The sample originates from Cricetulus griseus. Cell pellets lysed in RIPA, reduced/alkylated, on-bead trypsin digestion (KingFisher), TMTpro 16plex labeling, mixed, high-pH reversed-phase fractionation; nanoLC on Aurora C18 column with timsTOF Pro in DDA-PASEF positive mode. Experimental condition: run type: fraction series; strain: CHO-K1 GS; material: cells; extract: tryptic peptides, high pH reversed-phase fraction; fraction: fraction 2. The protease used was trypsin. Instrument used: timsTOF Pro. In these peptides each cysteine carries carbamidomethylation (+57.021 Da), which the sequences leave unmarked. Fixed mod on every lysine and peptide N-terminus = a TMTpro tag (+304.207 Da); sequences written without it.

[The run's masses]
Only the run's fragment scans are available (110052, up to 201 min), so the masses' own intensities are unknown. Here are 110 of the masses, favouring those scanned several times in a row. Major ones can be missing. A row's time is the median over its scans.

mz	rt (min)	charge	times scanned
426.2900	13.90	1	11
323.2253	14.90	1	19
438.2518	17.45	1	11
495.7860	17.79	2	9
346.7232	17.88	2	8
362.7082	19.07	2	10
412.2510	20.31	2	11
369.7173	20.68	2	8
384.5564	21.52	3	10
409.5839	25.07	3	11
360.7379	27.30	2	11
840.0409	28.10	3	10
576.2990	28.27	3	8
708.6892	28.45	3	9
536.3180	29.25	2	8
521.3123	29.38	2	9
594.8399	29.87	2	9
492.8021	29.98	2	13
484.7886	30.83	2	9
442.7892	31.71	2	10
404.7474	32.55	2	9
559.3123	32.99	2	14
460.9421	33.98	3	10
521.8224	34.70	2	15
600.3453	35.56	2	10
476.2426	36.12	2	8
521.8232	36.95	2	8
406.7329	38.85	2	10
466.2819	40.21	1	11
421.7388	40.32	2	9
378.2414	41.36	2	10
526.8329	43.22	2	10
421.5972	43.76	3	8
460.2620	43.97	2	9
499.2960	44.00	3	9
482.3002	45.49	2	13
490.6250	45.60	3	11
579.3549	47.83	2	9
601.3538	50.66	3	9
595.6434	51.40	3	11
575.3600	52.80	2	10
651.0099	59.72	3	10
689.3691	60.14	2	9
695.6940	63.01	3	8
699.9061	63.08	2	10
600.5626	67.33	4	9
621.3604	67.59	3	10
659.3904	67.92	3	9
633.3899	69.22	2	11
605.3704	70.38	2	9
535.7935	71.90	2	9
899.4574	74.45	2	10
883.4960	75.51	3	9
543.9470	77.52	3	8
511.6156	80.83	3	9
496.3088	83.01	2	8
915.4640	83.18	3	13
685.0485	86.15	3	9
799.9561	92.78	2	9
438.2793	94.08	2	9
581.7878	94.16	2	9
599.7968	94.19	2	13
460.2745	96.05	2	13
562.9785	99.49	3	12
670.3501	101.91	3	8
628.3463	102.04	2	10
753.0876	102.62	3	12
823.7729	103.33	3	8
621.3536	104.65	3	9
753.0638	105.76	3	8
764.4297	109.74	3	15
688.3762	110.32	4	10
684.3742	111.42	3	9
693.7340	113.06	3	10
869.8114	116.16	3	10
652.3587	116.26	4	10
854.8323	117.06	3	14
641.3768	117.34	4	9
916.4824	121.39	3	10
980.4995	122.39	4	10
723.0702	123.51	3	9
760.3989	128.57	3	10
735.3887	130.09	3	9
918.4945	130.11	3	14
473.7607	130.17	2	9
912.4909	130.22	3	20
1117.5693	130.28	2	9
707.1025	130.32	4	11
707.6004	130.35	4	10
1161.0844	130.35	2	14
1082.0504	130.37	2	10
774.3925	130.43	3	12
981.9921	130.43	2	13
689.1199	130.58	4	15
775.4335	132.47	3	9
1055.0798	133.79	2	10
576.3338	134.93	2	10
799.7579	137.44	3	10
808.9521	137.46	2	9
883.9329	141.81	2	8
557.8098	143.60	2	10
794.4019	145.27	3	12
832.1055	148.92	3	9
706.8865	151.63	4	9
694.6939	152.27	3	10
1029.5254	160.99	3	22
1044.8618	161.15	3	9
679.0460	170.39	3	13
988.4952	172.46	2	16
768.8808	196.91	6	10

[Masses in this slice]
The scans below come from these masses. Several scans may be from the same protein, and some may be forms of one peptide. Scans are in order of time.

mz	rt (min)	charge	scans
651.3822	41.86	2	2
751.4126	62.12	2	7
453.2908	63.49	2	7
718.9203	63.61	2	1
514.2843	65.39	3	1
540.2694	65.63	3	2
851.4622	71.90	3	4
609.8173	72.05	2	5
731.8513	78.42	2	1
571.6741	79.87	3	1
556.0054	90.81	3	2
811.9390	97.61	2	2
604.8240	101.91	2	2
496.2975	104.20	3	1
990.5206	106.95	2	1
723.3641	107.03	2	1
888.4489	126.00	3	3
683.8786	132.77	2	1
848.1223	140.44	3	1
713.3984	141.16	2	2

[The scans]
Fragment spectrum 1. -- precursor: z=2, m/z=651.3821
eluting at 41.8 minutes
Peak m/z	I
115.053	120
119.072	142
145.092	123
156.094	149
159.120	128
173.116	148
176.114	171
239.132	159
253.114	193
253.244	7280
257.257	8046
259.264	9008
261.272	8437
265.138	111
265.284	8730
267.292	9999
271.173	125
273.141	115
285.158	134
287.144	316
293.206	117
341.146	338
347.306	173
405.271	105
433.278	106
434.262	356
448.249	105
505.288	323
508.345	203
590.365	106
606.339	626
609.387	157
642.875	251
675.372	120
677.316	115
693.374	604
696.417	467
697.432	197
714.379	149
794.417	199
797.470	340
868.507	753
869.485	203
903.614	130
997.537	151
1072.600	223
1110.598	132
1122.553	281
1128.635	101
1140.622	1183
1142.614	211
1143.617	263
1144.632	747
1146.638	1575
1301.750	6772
Sequence: EATSTGK
Confidence: 0.90
Protein: PAT complex subunit CCDC47 (Ccdc47, A0A8C2MWT2)
Labelled peaks: 1301.750 is precursor; 868.507 is y6; 606.339 is b3; 693.374 is b4; 696.417 is y4; 434.262 is b1; 797.470 is y5; 505.288 is b2; 642.875 is precursor-NH3^2; 508.345 is y2; 794.417 is b5; 609.387 is y3; 675.372 is b4-H2O

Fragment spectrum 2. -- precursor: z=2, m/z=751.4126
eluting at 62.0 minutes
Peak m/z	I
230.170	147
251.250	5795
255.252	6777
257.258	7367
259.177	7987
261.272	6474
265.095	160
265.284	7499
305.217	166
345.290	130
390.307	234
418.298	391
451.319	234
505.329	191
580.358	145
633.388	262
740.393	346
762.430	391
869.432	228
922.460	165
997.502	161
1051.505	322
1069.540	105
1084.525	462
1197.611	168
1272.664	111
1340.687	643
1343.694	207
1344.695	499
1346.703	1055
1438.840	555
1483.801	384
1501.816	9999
Sequence: LSQECEK
Confidence: 0.90
Protein: Heat shock 70 kDa protein 4 (Hspa4, A0A9J7JVZ4)
Labelled peaks: 1501.816 is precursor; 1084.525 is y6; 418.298 is b1; 762.430 is b4; 740.393 is y3; 1051.505 is b6; 633.388 is b3; 451.319 is y1; 390.307 is a1; 869.432 is y4; 505.329 is b2; 922.460 is b5; 580.358 is y2

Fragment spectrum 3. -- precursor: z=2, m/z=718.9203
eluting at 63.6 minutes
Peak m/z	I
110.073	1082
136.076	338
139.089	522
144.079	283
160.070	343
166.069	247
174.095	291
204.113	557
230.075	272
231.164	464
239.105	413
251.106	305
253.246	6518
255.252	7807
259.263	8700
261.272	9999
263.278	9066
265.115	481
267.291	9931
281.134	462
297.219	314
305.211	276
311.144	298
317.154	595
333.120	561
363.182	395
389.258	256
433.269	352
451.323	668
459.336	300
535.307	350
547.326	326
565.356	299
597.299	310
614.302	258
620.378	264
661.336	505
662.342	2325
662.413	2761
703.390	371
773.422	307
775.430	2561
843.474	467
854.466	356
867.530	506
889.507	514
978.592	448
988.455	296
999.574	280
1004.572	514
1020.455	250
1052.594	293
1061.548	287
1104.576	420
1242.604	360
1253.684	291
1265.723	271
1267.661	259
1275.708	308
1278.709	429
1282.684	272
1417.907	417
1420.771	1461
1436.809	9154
Sequence: QNDIPNK
Confidence: 0.90
Protein: E3 ubiquitin-protein ligase (Nedd4, A0A9J7FSB8)
Labelled peaks: 662.413 is y3; 775.430 is b4; 662.342 is b3; 451.323 is y1; 1004.572 is y6; 854.466 is b5-H2O; 433.269 is b1; 547.326 is b2; 565.356 is y2

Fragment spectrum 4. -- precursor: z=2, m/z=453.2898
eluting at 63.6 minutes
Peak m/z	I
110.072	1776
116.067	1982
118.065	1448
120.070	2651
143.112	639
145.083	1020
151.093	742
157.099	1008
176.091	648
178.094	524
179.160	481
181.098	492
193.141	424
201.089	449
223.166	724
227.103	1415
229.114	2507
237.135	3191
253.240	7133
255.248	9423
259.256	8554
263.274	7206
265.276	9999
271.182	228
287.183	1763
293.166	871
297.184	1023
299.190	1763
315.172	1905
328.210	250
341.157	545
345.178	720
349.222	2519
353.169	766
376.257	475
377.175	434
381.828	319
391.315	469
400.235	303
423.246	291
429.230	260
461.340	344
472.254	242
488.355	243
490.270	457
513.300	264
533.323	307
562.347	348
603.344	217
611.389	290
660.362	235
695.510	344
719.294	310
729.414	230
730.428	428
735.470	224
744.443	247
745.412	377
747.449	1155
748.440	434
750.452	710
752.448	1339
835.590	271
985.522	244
Sequence: unassigned

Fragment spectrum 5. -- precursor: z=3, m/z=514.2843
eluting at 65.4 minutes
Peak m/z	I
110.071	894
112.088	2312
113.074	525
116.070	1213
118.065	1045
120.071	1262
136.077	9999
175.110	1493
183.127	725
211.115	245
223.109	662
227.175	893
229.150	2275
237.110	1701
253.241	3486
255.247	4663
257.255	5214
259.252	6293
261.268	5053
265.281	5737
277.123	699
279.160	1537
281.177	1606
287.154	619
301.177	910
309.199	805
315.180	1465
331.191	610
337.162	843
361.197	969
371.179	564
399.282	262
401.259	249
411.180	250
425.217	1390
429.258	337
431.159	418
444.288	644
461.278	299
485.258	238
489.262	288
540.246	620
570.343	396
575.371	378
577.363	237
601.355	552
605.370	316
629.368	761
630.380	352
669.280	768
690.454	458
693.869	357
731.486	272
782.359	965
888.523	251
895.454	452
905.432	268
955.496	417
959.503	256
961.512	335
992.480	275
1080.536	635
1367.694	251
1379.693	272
Sequence: RANILEDSYR
Confidence: 0.99
Protein: E3 ubiquitin-protein ligase (Nedd4, A0A9J7FSB8)
Labelled peaks: 136.077 is immonium Y; 112.088 is immonium R-NH3; 425.217 is y3; 782.359 is y6; 669.280 is y5; 629.368 is b3-NH3; 1080.536 is y9; 540.246 is y4; 895.454 is y7; 992.480 is y8-NH3

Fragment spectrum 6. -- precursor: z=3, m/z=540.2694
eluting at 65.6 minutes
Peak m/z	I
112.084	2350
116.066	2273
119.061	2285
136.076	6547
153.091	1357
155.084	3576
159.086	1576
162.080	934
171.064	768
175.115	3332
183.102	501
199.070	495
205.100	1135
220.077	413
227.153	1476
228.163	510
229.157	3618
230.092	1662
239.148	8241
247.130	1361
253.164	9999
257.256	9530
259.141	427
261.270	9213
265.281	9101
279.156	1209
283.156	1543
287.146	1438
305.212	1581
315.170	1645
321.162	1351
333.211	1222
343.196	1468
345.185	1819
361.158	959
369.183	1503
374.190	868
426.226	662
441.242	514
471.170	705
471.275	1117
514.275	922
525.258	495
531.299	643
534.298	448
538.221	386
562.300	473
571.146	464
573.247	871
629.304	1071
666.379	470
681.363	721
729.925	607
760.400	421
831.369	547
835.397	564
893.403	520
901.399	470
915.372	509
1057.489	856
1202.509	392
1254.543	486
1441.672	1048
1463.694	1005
Sequence: PCFYTDAERR
Confidence: 0.55
Protein: Heat shock 70 kDa protein 4 (Hspa4, A0A9J7JVZ4), if the peptide is right
Labelled peaks: 136.076 is immonium Y; 305.212 is cleaved tag; 629.304 is y5-NH3; 514.275 is y4-NH3; 374.190 is y6^2; 1057.489 is y8; 681.363 is a3; 531.299 is y4; 893.403 is y7-NH3; 562.300 is b2; 534.298 is a2

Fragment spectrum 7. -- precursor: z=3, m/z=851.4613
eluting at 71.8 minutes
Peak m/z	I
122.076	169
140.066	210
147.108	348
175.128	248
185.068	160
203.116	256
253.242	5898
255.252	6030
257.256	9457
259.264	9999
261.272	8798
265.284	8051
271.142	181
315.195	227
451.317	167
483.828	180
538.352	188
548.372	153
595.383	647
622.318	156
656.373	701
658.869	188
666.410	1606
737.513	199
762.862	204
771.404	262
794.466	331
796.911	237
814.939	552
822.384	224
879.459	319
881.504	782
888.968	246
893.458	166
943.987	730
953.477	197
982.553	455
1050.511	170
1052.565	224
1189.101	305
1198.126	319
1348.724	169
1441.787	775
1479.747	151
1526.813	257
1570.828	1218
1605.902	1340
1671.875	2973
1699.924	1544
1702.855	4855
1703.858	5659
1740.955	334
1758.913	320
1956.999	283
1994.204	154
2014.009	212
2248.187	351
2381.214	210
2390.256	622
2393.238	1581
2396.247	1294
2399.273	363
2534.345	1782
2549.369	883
Sequence: KVESEEMETSQAGSK
Confidence: 0.90
Protein: Heat shock 70 kDa protein 4 (Hspa4, A0A9J7JVZ4)
Labelled peaks: 1671.875 is b9; 666.410 is y4; 1570.828 is b8; 881.504 is y6; 1441.787 is b7; 943.987 is b11^2; 595.383 is y3; 982.553 is y7; 794.466 is y5; 1758.913 is b10; 737.513 is b1; 538.352 is y2; 451.317 is y1

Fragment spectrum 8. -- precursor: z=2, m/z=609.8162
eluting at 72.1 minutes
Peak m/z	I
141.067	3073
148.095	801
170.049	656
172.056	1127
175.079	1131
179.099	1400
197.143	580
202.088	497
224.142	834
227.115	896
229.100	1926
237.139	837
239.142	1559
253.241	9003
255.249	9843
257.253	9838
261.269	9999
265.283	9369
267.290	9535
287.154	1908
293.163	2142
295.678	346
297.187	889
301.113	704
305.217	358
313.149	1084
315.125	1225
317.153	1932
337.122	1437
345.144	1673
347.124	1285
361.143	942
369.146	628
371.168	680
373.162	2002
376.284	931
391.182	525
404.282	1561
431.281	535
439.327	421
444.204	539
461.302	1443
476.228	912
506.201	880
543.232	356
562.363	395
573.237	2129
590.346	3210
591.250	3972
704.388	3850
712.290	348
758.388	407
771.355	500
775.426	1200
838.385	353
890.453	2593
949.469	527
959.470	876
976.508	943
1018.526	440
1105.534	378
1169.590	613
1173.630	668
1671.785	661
Sequence: unassigned

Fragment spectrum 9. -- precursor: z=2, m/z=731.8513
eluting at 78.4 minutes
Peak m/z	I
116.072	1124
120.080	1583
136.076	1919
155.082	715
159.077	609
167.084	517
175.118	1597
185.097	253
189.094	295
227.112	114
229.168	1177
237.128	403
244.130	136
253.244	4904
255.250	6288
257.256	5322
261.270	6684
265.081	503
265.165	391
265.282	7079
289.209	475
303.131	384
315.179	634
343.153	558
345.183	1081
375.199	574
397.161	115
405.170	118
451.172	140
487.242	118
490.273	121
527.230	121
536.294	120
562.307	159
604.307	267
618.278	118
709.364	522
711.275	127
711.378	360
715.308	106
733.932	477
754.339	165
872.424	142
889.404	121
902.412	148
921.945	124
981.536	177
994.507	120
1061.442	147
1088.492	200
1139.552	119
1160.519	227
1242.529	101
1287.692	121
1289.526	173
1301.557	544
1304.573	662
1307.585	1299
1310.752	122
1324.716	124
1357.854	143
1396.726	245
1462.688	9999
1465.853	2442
Sequence: PCFYTDAER
Confidence: 0.65
Protein: Heat shock 70 kDa protein 4 (Hspa4, A0A9J7JVZ4), if the peptide is right
Labelled peaks: 1462.688 is precursor; 136.076 is immonium Y; 175.118 is y1; 120.080 is immonium F; 375.199 is y3; 709.364 is b3; 1088.492 is b6; 754.339 is y6; 562.307 is b2; 1061.442 is y8; 872.424 is b4

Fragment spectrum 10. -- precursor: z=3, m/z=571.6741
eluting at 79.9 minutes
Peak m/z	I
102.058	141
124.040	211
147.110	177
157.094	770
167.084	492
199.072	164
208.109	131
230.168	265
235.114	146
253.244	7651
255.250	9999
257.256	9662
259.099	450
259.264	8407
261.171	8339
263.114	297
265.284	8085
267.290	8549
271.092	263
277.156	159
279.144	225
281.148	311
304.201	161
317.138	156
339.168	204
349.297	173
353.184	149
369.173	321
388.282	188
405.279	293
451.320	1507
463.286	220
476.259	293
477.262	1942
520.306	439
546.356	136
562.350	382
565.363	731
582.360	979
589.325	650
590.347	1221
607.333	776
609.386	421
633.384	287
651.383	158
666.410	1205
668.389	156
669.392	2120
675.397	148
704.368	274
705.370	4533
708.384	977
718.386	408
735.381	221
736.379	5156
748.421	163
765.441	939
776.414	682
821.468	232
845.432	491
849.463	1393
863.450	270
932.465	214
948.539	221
Sequence: TGGSEIVVTNK
Confidence: 0.90
Protein: E3 ubiquitin-protein ligase (Nedd4, A0A9J7FSB8)
Labelled peaks: 736.379 is b5; 451.320 is y1; 849.463 is b6; 666.410 is y3; 708.384 is a5; 607.333 is b4; 565.363 is y2; 589.325 is b4-H2O; 520.306 is b3; 821.468 is a6; 948.539 is b7; 463.286 is b2
Probably co-isolated: GDLDASSPSMK (3+), giving 477.262 is b2; 582.360 is y2; 590.347 is b3; 669.392 is y3; 705.370 is b4; 776.414 is b5

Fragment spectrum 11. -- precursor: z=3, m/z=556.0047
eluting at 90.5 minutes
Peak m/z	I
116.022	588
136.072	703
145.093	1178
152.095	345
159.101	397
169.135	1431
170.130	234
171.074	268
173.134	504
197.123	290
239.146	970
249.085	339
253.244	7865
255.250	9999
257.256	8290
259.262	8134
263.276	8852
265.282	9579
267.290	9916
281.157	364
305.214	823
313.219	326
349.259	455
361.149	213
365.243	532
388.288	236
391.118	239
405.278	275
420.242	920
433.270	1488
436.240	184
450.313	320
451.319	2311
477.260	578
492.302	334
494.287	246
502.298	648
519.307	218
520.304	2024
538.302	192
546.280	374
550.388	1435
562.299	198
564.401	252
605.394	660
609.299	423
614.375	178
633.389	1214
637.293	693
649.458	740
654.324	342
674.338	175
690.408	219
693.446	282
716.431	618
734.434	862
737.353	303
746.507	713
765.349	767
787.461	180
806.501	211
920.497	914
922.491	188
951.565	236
Sequence: QSLTADPVVK
Confidence: 0.99
Protein: Heat shock 70 kDa protein 4 (Hspa4, A0A9J7JVZ4)
Labelled peaks: 451.319 is y1; 520.304 is b2; 433.270 is b1; 550.388 is y2; 633.389 is b3; 920.497 is b6; 734.434 is b4; 305.214 is cleaved tag; 649.458 is y3; 746.507 is y4; 605.394 is a3; 502.298 is b2-H2O; 716.431 is b4-H2O; 365.243 is y4-NH3^2; 405.278 is a1; 787.461 is b5-H2O

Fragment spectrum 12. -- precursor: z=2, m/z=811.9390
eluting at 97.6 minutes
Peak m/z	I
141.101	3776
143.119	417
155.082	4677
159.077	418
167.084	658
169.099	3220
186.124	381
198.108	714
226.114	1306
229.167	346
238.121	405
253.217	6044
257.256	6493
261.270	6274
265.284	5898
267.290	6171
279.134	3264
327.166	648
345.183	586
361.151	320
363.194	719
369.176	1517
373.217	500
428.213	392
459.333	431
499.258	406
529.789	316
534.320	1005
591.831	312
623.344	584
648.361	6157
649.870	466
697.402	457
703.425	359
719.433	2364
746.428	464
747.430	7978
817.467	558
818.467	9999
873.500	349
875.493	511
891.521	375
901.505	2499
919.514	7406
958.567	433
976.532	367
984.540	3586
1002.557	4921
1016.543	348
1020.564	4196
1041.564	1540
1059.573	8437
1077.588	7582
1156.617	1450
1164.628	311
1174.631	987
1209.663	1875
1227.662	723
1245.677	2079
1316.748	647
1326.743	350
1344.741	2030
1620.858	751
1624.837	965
Sequence: TQNVATTGPAVPY
Confidence: 0.99
Protein: E3 ubiquitin-protein ligase (Nedd4, A0A9J7FSB8)
Labelled peaks: 818.467 is b5; 1059.573 is b8-H2O; 747.430 is b4; 1077.588 is b8; 919.514 is b6; 648.361 is b3; 1002.557 is b7-H2O; 155.082 is int(GP); 1020.564 is b7; 279.134 is y2; 901.505 is b6-H2O; 719.433 is a4; 1245.677 is b10; 1344.741 is b11; 1156.617 is b9-H2O; 534.320 is b2; 1174.631 is b9; 1227.662 is b10-H2O; 327.166 is int(TGPA); 1316.748 is a11; 159.077 is int(TG); 891.521 is a6; 1326.743 is b11-H2O

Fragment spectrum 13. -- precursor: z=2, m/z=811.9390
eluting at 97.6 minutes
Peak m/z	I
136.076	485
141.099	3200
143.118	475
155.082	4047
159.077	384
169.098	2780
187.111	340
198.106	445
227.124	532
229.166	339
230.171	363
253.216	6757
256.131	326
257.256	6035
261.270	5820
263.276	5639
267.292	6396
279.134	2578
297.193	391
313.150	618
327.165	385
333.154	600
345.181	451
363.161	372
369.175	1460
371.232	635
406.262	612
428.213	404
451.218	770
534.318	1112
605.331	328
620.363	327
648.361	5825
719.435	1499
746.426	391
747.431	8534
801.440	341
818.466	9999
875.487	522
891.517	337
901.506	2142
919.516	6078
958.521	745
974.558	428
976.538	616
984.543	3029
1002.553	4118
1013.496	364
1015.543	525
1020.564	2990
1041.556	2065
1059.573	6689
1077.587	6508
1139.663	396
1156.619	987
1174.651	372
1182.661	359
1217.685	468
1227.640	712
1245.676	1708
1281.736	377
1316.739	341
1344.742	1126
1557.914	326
Same precursor as scan 12 and at about the same time. The peaks in common include that scan's b4, b5, b6, b7, b8, b10, b11 and y2.
Sequence: TQNVATTGPAVPY
Confidence: 0.99
Protein: E3 ubiquitin-protein ligase (Nedd4, A0A9J7FSB8)
Labelled peaks: 818.466 is b5; 747.431 is b4; 1059.573 is b8-H2O; 1077.587 is b8; 919.516 is b6; 648.361 is b3; 1002.553 is b7-H2O; 155.082 is int(GP); 1020.564 is b7; 169.098 is int(PA); 279.134 is y2; 901.506 is b6-H2O; 1245.676 is b10; 719.435 is a4; 1344.742 is b11; 534.318 is b2; 1156.619 is b9-H2O; 406.262 is b1; 136.076 is immonium Y; 1217.685 is a10; 327.165 is int(TGPA); 159.077 is int(TG); 801.440 is b5-NH3; 891.517 is a6; 620.363 is a3; 256.131 is int(TGP)

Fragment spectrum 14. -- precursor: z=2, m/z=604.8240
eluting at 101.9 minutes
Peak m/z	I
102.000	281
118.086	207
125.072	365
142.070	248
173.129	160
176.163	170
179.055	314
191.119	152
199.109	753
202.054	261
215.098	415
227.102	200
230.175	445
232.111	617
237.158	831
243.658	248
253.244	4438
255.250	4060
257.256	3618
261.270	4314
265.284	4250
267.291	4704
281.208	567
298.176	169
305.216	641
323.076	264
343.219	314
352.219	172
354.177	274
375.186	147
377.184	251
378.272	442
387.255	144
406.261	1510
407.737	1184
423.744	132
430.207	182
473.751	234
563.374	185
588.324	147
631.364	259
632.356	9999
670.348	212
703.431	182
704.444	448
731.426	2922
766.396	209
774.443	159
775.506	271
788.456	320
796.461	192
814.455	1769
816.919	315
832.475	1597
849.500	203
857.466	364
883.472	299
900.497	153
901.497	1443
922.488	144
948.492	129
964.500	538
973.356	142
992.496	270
Sequence: TPEVTCVV
Confidence: 0.90
Labelled peaks: 632.356 is b3; 731.426 is b4; 814.455 is b5-H2O; 832.475 is b5; 406.261 is b1; 305.216 is cleaved tag; 992.496 is b6; 377.184 is y3; 118.086 is y1; 703.431 is a4

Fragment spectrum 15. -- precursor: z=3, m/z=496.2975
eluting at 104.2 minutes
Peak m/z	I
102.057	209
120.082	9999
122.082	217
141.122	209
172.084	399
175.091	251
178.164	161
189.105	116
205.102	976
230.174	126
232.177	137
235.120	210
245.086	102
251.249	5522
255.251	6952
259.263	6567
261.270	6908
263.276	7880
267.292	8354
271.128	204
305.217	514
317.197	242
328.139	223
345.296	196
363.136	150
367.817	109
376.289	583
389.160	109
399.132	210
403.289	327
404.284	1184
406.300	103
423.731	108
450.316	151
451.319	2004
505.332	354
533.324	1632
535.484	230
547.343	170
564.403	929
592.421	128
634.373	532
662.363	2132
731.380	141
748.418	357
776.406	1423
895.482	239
Sequence: VEENFLK
Confidence: 0.98
Protein: PAT complex subunit CCDC47 (Ccdc47, A0A8C2MWT2)
Labelled peaks: 120.082 is immonium F; 662.363 is b3; 451.319 is y1; 533.324 is b2; 776.406 is b4; 404.284 is b1; 564.403 is y2; 376.289 is a1; 634.373 is a3; 748.418 is a4; 505.332 is a2

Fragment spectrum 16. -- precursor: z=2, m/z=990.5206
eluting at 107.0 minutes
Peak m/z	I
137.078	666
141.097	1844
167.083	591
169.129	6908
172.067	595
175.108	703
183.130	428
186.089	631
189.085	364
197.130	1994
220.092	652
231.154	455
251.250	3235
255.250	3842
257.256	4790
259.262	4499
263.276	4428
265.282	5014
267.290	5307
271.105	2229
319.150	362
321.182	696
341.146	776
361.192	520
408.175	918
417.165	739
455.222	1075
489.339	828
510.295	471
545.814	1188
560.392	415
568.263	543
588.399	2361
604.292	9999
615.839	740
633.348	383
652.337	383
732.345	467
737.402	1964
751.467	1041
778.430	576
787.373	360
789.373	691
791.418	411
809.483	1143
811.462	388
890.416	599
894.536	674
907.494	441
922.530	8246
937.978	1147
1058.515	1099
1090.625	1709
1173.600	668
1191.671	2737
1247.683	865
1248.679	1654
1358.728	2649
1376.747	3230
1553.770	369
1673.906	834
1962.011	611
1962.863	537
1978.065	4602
Sequence: LAVYGNPATGQPVTSSN
Confidence: 0.99
Protein: E3 ubiquitin-protein ligase (Nedd4, A0A9J7FSB8)
Labelled peaks: 604.292 is y6; 922.530 is b6; 1376.747 is b11; 1191.671 is b9; 1358.728 is b11-H2O; 588.399 is b3; 1090.625 is b8; 1248.679 is b10; 1058.515 is y11; 455.222 is int(PATGQ); 751.467 is b4; 408.175 is y4; 1673.906 is b14; 489.339 is b2; 789.373 is y8; 894.536 is a6; 220.092 is y2; 890.416 is y9; 732.345 is y7

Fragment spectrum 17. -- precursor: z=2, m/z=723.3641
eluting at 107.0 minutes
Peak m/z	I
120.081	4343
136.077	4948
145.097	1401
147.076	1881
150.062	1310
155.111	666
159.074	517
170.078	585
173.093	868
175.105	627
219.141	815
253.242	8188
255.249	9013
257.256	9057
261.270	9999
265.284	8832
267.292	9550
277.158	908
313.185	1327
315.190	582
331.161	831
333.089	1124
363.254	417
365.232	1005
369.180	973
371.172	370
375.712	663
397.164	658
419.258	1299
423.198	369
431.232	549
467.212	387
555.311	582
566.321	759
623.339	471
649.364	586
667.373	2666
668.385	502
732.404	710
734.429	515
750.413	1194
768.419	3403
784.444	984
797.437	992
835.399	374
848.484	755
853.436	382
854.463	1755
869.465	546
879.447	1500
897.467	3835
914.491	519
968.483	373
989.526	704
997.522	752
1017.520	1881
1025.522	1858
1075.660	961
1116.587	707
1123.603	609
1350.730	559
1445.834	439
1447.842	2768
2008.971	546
Sequence: NFTTEQVTAM
Confidence: 0.99
Protein: Heat shock 70 kDa protein 4 (Hspa4, A0A9J7JVZ4)
Labelled peaks: 120.081 is immonium F; 897.467 is b5; 768.419 is b4; 667.373 is b3; 1025.522 is b6; 879.447 is b5-H2O; 419.258 is b1; 750.413 is b4-H2O; 566.321 is b2; 997.522 is a6; 649.364 is b3-H2O; 869.465 is a5

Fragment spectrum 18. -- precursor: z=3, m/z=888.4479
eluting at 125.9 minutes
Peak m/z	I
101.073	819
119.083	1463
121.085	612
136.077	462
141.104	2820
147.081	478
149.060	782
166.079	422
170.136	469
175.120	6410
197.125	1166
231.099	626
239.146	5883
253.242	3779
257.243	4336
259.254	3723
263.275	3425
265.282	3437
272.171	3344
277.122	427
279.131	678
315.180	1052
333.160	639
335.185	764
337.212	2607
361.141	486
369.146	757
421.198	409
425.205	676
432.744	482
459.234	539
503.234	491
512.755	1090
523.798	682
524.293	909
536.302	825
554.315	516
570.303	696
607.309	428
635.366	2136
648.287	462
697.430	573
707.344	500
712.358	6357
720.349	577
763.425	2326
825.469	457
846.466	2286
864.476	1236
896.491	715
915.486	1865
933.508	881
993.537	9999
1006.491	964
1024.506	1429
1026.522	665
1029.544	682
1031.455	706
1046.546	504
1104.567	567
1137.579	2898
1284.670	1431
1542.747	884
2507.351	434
Sequence: SGSVQTCIFEEQPALPVEDPR
Confidence: 0.99
Protein: E3 ubiquitin-protein ligase (Nedd4, A0A9J7FSB8)
Labelled peaks: 993.537 is y9; 175.120 is y1; 712.358 is y6; 272.171 is y2; 1137.579 is b8; 763.425 is b5; 846.466 is b6-H2O; 635.366 is b4; 1284.670 is b9; 1024.506 is b7; 864.476 is b6; 1006.491 is b7-H2O; 1542.747 is b11; 536.302 is b3; 896.491 is y8; 1104.567 is y10-NH3

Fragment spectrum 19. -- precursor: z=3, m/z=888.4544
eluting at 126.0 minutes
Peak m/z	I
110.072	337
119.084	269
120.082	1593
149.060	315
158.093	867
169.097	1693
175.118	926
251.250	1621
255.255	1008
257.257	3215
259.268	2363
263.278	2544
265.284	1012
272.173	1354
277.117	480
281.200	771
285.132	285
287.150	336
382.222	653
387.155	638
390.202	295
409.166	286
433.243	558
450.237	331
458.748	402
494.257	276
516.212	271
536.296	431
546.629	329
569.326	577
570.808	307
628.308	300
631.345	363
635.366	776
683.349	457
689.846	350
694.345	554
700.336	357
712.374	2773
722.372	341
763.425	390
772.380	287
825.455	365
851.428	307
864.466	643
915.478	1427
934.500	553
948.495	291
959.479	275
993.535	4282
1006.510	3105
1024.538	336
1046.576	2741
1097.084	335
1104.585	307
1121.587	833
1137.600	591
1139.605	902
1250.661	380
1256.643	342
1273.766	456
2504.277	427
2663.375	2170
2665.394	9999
Same precursor as scan 18 and at about the same time. Recurring here: scan 18's b4, b5, b6, b8, y1, y2, y6 and y9.
Sequence: SGSVQTCIFEEQPALPVEDPR
Confidence: 0.90
Protein: E3 ubiquitin-protein ligase (Nedd4, A0A9J7FSB8)
Labelled peaks: 993.535 is y9; 1006.510 is b7-H2O; 712.374 is y6; 120.082 is immonium F; 272.173 is y2; 175.118 is y1; 158.093 is y1-NH3; 1121.587 is y10; 635.366 is b4; 864.466 is b6; 1137.600 is b8; 694.345 is y6-H2O; 536.296 is b3; 763.425 is b5; 1250.661 is y11; 825.455 is y7; 1104.585 is y10-NH3; 390.202 is int(IFE)

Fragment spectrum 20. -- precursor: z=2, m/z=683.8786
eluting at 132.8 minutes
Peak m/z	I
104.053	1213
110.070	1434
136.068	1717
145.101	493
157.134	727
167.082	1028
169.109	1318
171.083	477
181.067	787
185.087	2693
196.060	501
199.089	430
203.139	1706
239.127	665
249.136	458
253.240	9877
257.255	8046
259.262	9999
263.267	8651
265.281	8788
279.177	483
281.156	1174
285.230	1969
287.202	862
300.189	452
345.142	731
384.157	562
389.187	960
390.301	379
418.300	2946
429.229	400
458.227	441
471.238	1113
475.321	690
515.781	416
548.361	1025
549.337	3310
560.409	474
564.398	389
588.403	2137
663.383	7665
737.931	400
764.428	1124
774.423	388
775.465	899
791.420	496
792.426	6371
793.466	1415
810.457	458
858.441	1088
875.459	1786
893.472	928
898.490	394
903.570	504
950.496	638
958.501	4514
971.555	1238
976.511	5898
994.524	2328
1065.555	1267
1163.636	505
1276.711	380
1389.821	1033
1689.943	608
Sequence: LMNETTAVAL
Confidence: 0.99
Protein: Heat shock 70 kDa protein 4 (Hspa4, A0A9J7JVZ4)
Labelled peaks: 663.383 is b3; 792.426 is b4; 976.511 is b6-H2O; 549.337 is b2; 418.300 is b1; 994.524 is b6; 875.459 is b5-H2O; 203.139 is y2; 1065.555 is b7; 104.053 is immonium M; 764.428 is a4; 893.472 is b5; 345.142 is int(NET); 774.423 is b4-H2O; 390.301 is a1

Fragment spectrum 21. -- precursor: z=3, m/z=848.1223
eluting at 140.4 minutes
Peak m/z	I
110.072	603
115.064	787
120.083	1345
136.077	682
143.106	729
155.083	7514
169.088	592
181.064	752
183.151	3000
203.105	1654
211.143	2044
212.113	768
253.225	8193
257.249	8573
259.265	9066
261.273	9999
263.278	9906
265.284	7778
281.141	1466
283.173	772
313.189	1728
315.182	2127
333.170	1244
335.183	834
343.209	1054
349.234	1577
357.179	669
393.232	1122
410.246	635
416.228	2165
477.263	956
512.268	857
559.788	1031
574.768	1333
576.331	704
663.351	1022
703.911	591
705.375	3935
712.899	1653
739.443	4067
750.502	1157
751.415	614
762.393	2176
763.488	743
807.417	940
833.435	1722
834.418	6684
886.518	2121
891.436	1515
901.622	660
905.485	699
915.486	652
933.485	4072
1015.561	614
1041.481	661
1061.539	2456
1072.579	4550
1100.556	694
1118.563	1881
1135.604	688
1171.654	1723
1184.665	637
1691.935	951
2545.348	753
Sequence: GDVEEVQGPGVVGEFPIISPGR
Confidence: 0.99
Protein: F-box only protein 3 (Fbxo3, A0A8C2MRA6)
Labelled peaks: 834.418 is b5; 1072.579 is y10; 933.485 is b6; 739.443 is y7; 705.375 is b4; 1061.539 is b7; 416.228 is y4; 886.518 is y8; 1118.563 is b8; 313.189 is y6-NH3^2; 1171.654 is y11; 712.899 is y14^2; 120.083 is immonium F; 477.263 is b2; 576.331 is b3; 905.485 is a6; 1100.556 is b8-H2O; 357.179 is int(EVQ); 915.486 is b6-H2O; 1015.561 is y9

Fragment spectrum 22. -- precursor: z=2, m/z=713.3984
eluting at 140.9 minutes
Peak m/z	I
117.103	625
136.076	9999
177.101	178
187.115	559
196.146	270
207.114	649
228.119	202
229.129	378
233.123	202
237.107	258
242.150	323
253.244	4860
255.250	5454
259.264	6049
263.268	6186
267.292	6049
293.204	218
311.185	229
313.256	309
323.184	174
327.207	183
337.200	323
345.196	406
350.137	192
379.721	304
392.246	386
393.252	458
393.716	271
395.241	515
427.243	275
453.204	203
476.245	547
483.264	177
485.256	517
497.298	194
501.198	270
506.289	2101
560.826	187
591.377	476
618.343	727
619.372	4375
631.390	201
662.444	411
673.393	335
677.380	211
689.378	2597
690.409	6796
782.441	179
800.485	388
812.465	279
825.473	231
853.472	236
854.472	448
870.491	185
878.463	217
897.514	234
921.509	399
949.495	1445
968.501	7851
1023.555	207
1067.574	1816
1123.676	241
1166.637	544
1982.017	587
Sequence: SNLAYDVVQL
Confidence: 0.70
Other possibilities: SNIAYDVVQL (confidence 0.25)
Protein: Heat shock 70 kDa protein 4 (Hspa4, A0A9J7JVZ4)
Labelled peaks, taking the likeliest candidate: 136.076 is immonium Y; 968.501 is b6; 690.409 is b4; 619.372 is b3; 506.289 is b2; 1067.574 is b7; 1166.637 is b8; 591.377 is a3; 392.246 is b1; 242.150 is y2-H2O; 853.472 is b5; 825.473 is a5; 350.137 is int(AYD)

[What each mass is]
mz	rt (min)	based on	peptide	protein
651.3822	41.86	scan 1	EATSTGK	Ccdc47
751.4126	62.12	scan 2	LSQECEK	Hspa4
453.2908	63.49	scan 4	unknown	-
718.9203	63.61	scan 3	QNDIPNK	Nedd4
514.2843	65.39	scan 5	RANILEDSYR	Nedd4
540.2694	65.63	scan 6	PCFYTDAERR (uncertain)	Hspa4, if the peptide is right
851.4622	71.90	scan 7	KVESEEMETSQAGSK	Hspa4
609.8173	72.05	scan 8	unknown	-
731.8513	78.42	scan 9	PCFYTDAER (uncertain)	Hspa4, if the peptide is right
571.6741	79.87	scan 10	TGGSEIVVTNK	Nedd4
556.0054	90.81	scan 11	QSLTADPVVK	Hspa4
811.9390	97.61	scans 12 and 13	TQNVATTGPAVPY	Nedd4
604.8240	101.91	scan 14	TPEVTCVV	-
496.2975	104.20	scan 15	VEENFLK	Ccdc47
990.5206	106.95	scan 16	LAVYGNPATGQPVTSSN	Nedd4
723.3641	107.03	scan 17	NFTTEQVTAM	Hspa4
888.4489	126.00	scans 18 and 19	SGSVQTCIFEEQPALPVEDPR	Nedd4
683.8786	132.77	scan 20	LMNETTAVAL	Hspa4
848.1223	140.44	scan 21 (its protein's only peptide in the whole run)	GDVEEVQGPGVVGEFPIISPGR	Fbxo3 (rests on one peptide)
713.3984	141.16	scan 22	SNLAYDVVQL (I or L uncertain)	Hspa4

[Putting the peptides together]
- Scans 1 and 15: 2 peptides of PAT complex subunit CCDC47 (Ccdc47, A0A8C2MWT2). These scans cover residues 190-196 and 413-419 of its 483 residues.
- Scans 2, 7, 11, 17, 20 and 22: 6 peptides of Heat shock 70 kDa protein 4 (Hspa4, A0A9J7JVZ4). These scans cover residues 85-94, 111-120, 170-179, 266-272, 543-557 and 755-764 of its 840 residues. Scans 6 and 9 may belong here too.
- Scans 3, 5, 10, 12, 13, 16, 18 and 19: 6 peptides of E3 ubiquitin-protein ligase (Nedd4, A0A9J7FSB8). These scans cover residues 359-375, 380-400, 451-463, 482-488, 495-504 and 663-673 of its 846 residues.